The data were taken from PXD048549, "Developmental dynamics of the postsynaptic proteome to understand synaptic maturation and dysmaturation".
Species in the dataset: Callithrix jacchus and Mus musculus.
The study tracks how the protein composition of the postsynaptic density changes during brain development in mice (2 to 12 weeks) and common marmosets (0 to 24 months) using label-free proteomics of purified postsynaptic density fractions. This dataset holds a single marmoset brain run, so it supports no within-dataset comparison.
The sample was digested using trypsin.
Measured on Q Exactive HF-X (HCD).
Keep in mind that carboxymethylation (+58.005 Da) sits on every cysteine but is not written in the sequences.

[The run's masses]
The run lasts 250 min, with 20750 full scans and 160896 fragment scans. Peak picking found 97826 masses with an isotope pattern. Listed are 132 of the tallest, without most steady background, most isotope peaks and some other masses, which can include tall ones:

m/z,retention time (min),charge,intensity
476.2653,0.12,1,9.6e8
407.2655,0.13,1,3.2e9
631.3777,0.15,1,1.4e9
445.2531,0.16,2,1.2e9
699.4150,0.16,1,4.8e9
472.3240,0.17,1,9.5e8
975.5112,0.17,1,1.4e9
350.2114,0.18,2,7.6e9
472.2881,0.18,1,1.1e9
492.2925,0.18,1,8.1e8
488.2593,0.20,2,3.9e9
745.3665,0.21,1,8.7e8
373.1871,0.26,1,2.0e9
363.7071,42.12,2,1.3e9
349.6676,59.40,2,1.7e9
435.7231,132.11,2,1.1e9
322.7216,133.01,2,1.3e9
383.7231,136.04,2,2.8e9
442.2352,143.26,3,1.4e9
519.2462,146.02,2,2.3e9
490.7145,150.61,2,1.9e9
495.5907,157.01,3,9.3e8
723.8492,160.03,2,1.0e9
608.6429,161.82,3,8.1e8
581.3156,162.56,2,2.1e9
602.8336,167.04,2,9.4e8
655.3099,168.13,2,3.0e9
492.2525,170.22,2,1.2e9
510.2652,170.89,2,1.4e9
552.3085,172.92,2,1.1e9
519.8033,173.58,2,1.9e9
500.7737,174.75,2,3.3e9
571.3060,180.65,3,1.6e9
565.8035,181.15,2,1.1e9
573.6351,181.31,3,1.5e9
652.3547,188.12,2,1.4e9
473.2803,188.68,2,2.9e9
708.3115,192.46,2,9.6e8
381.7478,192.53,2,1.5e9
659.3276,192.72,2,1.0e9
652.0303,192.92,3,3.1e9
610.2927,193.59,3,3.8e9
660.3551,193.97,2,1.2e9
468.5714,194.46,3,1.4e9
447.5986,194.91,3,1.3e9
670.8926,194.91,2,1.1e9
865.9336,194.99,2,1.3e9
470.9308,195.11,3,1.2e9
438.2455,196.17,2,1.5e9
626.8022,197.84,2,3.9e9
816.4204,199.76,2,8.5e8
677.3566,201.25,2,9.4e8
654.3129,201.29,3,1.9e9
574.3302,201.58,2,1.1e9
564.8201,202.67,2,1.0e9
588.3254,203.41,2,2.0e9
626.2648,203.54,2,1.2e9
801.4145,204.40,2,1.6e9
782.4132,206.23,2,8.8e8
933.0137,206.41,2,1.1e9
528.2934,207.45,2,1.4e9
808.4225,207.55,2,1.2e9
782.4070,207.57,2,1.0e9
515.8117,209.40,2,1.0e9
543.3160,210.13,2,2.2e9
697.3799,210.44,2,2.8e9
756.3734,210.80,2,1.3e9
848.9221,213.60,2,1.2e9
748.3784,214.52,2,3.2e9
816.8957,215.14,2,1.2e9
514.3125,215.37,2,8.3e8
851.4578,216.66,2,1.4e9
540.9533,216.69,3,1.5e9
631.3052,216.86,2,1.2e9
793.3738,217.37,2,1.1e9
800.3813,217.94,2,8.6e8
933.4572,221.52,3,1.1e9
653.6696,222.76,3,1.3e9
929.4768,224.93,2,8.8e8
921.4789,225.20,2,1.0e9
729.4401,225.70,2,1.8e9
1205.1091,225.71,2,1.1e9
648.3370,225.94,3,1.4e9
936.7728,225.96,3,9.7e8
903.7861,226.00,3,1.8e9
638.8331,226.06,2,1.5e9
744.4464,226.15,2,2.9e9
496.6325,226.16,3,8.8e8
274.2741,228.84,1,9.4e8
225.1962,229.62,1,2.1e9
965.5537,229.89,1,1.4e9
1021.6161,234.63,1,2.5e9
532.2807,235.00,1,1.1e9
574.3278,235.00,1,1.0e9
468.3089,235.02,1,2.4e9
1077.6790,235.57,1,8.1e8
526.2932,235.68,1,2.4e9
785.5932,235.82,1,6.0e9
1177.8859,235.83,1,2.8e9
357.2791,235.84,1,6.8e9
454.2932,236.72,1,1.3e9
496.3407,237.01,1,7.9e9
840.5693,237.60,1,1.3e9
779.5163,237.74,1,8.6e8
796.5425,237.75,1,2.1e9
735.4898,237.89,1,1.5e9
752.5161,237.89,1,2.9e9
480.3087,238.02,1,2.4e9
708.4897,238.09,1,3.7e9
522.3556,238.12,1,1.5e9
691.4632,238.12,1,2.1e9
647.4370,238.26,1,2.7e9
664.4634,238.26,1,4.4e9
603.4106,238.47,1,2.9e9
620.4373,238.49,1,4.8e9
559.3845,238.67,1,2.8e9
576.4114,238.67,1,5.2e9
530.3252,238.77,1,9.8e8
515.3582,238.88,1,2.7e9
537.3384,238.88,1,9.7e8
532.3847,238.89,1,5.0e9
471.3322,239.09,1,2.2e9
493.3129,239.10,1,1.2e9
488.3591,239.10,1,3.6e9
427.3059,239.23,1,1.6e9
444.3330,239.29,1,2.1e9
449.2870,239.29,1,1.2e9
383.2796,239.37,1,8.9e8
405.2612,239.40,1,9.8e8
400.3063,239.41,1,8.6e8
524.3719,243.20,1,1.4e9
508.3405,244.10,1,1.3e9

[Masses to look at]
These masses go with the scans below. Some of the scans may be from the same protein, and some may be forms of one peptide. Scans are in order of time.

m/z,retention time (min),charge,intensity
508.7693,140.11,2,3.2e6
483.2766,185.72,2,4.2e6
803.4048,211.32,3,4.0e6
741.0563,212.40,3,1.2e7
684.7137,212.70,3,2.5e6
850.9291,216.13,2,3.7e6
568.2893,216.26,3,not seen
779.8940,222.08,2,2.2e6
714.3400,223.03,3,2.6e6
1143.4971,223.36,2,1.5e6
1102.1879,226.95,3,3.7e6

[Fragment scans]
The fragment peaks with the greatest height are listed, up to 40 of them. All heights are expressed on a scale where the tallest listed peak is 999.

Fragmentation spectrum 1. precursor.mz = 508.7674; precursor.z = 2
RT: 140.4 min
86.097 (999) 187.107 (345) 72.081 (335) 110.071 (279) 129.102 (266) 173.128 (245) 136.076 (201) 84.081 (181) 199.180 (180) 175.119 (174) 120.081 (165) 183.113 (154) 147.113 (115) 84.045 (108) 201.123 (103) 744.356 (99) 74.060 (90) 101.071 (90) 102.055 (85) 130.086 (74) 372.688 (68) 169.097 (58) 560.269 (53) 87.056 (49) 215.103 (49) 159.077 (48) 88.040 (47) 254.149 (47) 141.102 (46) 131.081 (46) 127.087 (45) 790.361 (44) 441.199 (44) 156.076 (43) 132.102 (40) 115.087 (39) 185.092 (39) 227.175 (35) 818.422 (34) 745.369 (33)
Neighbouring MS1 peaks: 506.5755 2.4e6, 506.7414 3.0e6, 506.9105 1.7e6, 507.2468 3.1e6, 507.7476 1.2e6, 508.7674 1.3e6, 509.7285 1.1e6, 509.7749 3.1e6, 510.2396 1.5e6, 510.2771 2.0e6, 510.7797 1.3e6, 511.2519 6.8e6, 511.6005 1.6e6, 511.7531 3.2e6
Sequence: VTAPCTPLR with an M+1 precursor (prob. 40%)
Protein: PH and SEC7 domain-containing protein 1 isoform 1 (PSD, U3FQF2), if the peptide is right
Ion assignments:
m/z 72.081: imm V
m/z 74.060: imm T
m/z 86.097: imm L/I
m/z 141.102: AP-CO internal
m/z 169.097: AP internal
m/z 173.128: a2
m/z 175.119: y1
m/z 183.113: b2-H2O
m/z 201.123: b2
m/z 254.149: b3-H2O
m/z 372.688: y6²⁺

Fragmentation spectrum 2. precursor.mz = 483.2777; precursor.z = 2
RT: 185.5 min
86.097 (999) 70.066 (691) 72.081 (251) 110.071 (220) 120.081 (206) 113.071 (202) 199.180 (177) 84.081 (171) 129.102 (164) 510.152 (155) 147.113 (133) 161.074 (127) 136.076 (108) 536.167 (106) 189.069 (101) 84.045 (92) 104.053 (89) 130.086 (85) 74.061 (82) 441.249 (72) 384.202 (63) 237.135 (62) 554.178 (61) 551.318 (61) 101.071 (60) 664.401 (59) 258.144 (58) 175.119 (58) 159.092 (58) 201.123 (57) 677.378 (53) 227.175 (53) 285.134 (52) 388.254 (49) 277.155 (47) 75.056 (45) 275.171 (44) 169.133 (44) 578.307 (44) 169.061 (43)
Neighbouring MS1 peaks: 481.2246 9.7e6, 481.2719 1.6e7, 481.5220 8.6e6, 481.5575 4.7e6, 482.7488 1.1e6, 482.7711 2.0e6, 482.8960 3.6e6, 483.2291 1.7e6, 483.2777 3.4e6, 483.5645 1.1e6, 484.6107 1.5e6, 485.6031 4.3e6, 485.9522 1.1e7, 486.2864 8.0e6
Sequence: GMILYLQK (prob. 99%)
Protein: PH and SEC7 domain-containing protein 1 isoform 1 (PSD, U3FQF2)
Ion assignments:
m/z 84.045: imm Q-NH3
m/z 84.081: imm K-NH3
m/z 86.097: imm L/I
m/z 101.071: imm Q
m/z 104.053: imm M
m/z 129.102: y1-H2O
m/z 130.086: y1-NH3
m/z 136.076: imm Y
m/z 147.113: y1
m/z 161.074: a2
m/z 189.069: b2
m/z 258.144: y2-NH3
m/z 275.171: y2
m/z 388.254: y3
m/z 551.318: y4
m/z 664.401: y5

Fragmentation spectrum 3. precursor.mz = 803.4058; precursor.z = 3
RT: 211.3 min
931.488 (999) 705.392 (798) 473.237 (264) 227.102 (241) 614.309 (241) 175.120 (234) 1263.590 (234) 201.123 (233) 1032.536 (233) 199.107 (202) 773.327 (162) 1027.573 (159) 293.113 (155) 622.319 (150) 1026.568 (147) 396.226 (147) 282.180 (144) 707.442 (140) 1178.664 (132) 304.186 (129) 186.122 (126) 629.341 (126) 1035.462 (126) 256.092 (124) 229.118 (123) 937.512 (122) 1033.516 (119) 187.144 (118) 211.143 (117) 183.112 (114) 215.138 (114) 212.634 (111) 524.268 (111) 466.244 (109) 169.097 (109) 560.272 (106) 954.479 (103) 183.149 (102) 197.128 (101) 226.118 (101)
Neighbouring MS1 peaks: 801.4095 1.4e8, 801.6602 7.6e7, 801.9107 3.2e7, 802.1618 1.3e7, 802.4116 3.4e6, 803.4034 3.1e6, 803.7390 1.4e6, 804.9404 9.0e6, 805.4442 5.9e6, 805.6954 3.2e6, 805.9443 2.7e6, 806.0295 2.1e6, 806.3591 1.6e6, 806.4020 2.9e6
Sequence: ISAGSGSGSSPFLDLTPEPGAAVYK (prob. 90%)
Protein: PH and SEC7 domain-containing protein 1 isoform 1 (PSD, U3FQF2)
Ion assignments:
m/z 183.112: b2-H2O
m/z 187.144: LT-CO internal
m/z 197.128: LT-H2O internal
m/z 199.107: TP internal
m/z 201.123: b2
m/z 215.138: LT internal
m/z 226.118: PGA internal
m/z 227.102: PE internal
m/z 229.118: LD internal
m/z 396.226: PGAAV internal
m/z 466.244: y9²⁺
m/z 473.237: b6
m/z 560.272: b7
m/z 622.319: y12-NH3²⁺
m/z 705.392: y7
m/z 773.327: b10-H2O
m/z 931.488: y9
m/z 1032.536: y10
m/z 1035.462: b12
m/z 1263.590: b14

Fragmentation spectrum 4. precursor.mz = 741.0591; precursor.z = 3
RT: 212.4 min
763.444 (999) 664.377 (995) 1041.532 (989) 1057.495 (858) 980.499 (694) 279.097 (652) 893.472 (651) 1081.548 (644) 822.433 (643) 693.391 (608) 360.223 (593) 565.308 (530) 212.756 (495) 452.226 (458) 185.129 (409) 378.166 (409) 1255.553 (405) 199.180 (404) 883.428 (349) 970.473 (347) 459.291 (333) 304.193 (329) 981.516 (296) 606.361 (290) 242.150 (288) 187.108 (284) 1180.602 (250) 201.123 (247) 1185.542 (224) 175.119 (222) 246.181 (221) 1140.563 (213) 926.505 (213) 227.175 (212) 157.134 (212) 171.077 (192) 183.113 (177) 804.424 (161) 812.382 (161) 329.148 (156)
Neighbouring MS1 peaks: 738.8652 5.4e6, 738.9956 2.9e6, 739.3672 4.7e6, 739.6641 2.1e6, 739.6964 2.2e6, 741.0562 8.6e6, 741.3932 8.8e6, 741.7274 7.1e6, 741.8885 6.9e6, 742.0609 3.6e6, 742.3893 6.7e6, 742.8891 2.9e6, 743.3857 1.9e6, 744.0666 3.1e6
Sequence: GTHGVIVVYDVTSAESFVNVK (prob. 90%)
Protein: Ras-related protein Rab-35 (Rab35, Q6PHN9, Mus musculus)
Ion assignments:
m/z 183.113: VT-H2O internal
m/z 201.123: VT internal
m/z 246.181: y2
m/z 279.097: YD internal
m/z 360.223: y3
m/z 378.166: VYD internal
m/z 452.226: b5
m/z 459.291: y4
m/z 565.308: b6
m/z 606.361: y5
m/z 664.377: b7
m/z 693.391: y6
m/z 763.444: b8
m/z 804.424: y7-H2O
m/z 822.433: y7
m/z 893.472: y8
m/z 926.505: b9
m/z 980.499: y9
m/z 1041.532: b10
m/z 1081.548: y10

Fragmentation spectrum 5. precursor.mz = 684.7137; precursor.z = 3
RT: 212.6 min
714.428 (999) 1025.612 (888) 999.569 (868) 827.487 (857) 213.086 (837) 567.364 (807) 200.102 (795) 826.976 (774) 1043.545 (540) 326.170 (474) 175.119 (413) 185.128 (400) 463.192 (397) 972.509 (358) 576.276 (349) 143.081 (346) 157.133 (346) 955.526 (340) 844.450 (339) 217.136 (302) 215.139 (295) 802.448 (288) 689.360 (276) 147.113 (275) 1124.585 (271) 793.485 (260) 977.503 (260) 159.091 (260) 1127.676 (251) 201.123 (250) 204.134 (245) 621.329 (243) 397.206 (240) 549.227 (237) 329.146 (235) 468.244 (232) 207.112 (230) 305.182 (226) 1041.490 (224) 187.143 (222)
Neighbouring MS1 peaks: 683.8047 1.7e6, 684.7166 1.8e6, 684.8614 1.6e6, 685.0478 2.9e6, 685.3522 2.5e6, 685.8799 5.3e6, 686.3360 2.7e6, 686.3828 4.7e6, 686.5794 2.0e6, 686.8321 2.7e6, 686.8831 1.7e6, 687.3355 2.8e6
Sequence: AAGAEPDSILKPELLSAIEK (prob. 90%)
Protein: UBX domain-containing protein 6 (UBXN6, A0A8I3WE01)
Ion assignments:
m/z 143.081: b2
m/z 147.113: y1
m/z 200.102: b3
m/z 329.146: AGAE internal
m/z 826.976: y15²⁺
m/z 955.526: y18²⁺
m/z 999.569: y9

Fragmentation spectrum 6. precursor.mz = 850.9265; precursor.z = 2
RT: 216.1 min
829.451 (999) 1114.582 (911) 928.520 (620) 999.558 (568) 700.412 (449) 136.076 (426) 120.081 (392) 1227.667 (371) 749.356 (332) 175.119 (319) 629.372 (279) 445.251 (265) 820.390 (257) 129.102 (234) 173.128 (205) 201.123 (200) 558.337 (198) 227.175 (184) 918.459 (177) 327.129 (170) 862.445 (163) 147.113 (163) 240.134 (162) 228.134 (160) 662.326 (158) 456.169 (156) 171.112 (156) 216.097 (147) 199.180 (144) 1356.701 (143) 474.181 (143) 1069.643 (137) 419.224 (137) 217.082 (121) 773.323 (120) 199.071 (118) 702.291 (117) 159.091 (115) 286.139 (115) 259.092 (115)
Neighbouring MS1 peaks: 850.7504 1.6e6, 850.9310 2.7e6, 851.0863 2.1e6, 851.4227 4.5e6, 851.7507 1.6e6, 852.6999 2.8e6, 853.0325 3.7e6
Sequence: AGSEELDAVEAALAQAR (prob. 99%)
Protein: PH and SEC7 domain-containing protein 1 isoform 1 (PSD, U3FQF2)
Ion assignments:
m/z 171.112: AV internal
m/z 175.119: y1
m/z 199.071: SE-H2O internal
m/z 216.097: b3
m/z 217.082: SE internal
m/z 259.092: EE internal
m/z 286.139: DAV internal
m/z 327.129: b4-H2O
m/z 445.251: y4
m/z 456.169: b5-H2O
m/z 474.181: b5
m/z 558.337: y5
m/z 629.372: y6
m/z 700.412: y7
m/z 702.291: b7
m/z 773.323: b8
m/z 829.451: y8
m/z 928.520: y9
m/z 999.558: y10
m/z 1114.582: y11
m/z 1227.667: y12
m/z 1356.701: y13

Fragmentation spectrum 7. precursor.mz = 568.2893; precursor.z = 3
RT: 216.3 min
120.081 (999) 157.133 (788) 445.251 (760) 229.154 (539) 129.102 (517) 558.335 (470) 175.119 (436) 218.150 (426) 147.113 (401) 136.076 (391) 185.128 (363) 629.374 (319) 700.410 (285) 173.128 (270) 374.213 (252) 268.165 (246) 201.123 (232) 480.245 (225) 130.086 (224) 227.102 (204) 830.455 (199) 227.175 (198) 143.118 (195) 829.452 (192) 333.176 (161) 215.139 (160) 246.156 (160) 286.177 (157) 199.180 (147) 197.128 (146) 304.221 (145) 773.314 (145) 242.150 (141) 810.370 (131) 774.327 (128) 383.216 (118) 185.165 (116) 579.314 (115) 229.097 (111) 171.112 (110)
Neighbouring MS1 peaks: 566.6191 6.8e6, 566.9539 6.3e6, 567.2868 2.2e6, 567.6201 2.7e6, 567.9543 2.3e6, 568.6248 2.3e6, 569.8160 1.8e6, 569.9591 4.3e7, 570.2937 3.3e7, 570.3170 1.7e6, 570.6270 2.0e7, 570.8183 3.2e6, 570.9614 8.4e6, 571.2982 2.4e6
Sequence: AGSEELDAVEAALAQAR with an M+2 precursor (prob. 99%)
Protein: PH and SEC7 domain-containing protein 1 isoform 1 (PSD, U3FQF2)
Ion assignments:
m/z 175.119: y1
m/z 246.156: y2
m/z 374.213: y3
m/z 445.251: y4
m/z 558.335: y5
m/z 629.374: y6
m/z 700.410: y7
m/z 829.452: y8
m/z 830.455: y8 iso1

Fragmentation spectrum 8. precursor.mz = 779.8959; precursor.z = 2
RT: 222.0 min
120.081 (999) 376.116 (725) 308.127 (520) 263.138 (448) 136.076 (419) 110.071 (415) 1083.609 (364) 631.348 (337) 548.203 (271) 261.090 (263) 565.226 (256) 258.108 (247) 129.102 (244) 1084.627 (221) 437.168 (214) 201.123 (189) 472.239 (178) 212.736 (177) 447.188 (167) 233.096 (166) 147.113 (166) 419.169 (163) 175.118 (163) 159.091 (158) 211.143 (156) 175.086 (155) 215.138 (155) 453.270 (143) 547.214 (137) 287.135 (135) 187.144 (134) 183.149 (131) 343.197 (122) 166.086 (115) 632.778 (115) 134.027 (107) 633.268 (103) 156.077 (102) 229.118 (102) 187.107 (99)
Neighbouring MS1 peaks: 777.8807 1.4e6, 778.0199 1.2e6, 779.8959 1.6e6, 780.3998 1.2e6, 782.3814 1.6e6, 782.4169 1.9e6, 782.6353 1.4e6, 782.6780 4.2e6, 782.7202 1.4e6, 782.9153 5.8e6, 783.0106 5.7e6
Sequence: MEDVPLLEPLICK with an M+1 precursor (prob. 99%)
Protein: WD repeat domain 20 (WDR20, F7H1D2)
Ion assignments:
m/z 129.102: y1-H2O
m/z 147.113: y1
m/z 233.096: a2
m/z 261.090: b2
m/z 308.127: y2
m/z 376.116: b3
m/z 453.270: PLLE internal
m/z 631.348: y5
m/z 1083.609: y9

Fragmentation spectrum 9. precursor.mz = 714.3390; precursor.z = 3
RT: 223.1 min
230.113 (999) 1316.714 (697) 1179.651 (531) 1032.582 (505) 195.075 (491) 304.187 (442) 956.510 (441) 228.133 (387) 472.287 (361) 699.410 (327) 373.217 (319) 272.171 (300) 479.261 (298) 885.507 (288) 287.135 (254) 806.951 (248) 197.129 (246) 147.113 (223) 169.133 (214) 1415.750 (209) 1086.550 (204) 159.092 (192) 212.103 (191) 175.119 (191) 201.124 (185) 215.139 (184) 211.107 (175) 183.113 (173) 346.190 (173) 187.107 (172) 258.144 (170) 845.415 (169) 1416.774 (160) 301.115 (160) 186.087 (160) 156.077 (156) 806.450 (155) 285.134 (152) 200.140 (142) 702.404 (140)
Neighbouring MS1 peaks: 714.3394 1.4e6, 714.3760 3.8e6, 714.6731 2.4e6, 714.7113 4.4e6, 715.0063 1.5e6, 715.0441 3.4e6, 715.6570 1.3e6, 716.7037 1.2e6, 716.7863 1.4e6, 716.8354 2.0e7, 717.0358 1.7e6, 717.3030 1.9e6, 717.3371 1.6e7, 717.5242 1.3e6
Sequence: INCLEGTHEFFEAIGFQK (prob. 60%)
Protein: UBX domain-containing protein 6 (UBXN6, A0A8I3WE01), if the peptide is right
Ion assignments:
m/z 147.113: y1
m/z 200.140: a2
m/z 211.107: b2-NH3
m/z 228.133: b2
m/z 258.144: y2-NH3
m/z 479.261: y4
m/z 1086.550: y9

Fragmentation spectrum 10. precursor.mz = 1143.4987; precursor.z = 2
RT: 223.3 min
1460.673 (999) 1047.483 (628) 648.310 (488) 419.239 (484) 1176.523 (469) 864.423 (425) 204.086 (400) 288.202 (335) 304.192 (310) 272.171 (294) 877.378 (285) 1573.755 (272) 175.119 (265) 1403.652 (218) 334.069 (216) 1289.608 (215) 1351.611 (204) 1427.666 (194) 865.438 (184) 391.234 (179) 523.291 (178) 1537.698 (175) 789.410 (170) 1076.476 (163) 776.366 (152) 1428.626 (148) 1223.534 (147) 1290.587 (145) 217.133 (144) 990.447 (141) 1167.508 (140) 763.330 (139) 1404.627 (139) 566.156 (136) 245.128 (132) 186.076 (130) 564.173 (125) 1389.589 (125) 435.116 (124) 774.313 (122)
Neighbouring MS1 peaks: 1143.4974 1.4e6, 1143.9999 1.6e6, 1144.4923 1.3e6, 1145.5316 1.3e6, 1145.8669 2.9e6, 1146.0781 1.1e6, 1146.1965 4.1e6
Sequence: MTCGDFIGNLEGLNDGGDFPR (prob. 99%)
Protein: PH and SEC7 domain-containing protein 1 isoform 1 (PSD, U3FQF2)
Ion assignments:
m/z 175.119: y1
m/z 217.133: FP-CO internal
m/z 245.128: FP internal
m/z 272.171: y2
m/z 334.069: CGD internal
m/z 419.239: y3
m/z 435.116: TCGD internal
m/z 566.156: b5
m/z 648.310: y6
m/z 763.330: y7
m/z 877.378: y8
m/z 1047.483: y10
m/z 1176.523: y11
m/z 1289.608: y12
m/z 1403.652: y13
m/z 1460.673: y14
m/z 1573.755: y15

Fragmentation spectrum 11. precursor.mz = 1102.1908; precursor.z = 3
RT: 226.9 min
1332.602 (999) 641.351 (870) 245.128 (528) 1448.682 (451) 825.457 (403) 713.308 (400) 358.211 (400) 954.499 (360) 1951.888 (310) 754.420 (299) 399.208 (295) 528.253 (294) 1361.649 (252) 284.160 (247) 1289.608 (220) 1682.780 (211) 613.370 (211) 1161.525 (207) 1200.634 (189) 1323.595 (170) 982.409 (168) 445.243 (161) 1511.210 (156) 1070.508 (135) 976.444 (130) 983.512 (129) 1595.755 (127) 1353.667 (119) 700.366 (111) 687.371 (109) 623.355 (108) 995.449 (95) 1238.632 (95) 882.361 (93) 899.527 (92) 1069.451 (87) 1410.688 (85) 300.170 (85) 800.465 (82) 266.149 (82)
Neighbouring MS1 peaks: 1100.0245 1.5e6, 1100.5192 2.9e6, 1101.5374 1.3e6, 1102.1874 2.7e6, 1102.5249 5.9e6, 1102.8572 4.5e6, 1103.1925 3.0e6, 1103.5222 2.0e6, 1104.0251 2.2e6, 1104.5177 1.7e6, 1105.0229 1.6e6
Sequence: SPVPFLPGTSPSADGPDSFSCVFEAILESHR (prob. 99%)
Protein: PH and SEC7 domain-containing protein 1 isoform 1 (PSD, U3FQF2)
Ion assignments:
m/z 245.128: PF internal
m/z 266.149: b3-H2O
m/z 284.160: b3
m/z 358.211: PFL internal
m/z 399.208: y3
m/z 528.253: y4
m/z 623.355: b6-H2O
m/z 754.420: y6
m/z 825.457: y7
m/z 954.499: y8
m/z 976.444: y17²⁺
m/z 983.512: b10
m/z 1161.525: y21²⁺
m/z 1200.634: y10
m/z 1238.632: b13
m/z 1323.595: y25-H2O²⁺
m/z 1332.602: y25²⁺
m/z 1353.667: b14
m/z 1361.649: y11
m/z 1410.688: b15
m/z 1448.682: y12
m/z 1511.210: y28²⁺
m/z 1595.755: y13
m/z 1682.780: y14
m/z 1951.888: y17

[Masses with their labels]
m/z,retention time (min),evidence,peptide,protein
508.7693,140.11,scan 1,VTAPCTPLR with an M+1 precursor (only a guess),"PSD, if the peptide is right"
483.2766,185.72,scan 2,GMILYLQK,PSD
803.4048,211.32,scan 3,ISAGSGSGSSPFLDLTPEPGAAVYK,PSD
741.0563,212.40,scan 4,GTHGVIVVYDVTSAESFVNVK,Rab35
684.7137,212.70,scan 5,AAGAEPDSILKPELLSAIEK,UBXN6
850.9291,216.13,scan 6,AGSEELDAVEAALAQAR,PSD
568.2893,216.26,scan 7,AGSEELDAVEAALAQAR with an M+2 precursor,PSD
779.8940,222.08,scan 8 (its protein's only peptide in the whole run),MEDVPLLEPLICK with an M+1 precursor,WDR20 (rests on one peptide)
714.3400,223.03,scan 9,INCLEGTHEFFEAIGFQK (uncertain),"UBXN6, if the peptide is right"
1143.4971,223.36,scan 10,MTCGDFIGNLEGLNDGGDFPR,PSD
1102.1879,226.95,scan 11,SPVPFLPGTSPSADGPDSFSCVFEAILESHR,PSD

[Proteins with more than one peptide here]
- Scans 2, 3, 6, 7, 10 and 11: 5 peptides of PH and SEC7 domain-containing protein 1 isoform 1 (PSD, U3FQF2). These scans cover residues 384-414, 673-693, 735-759, 792-799 and 965-981 of its 1024 residues. Scan 1 may belong here too.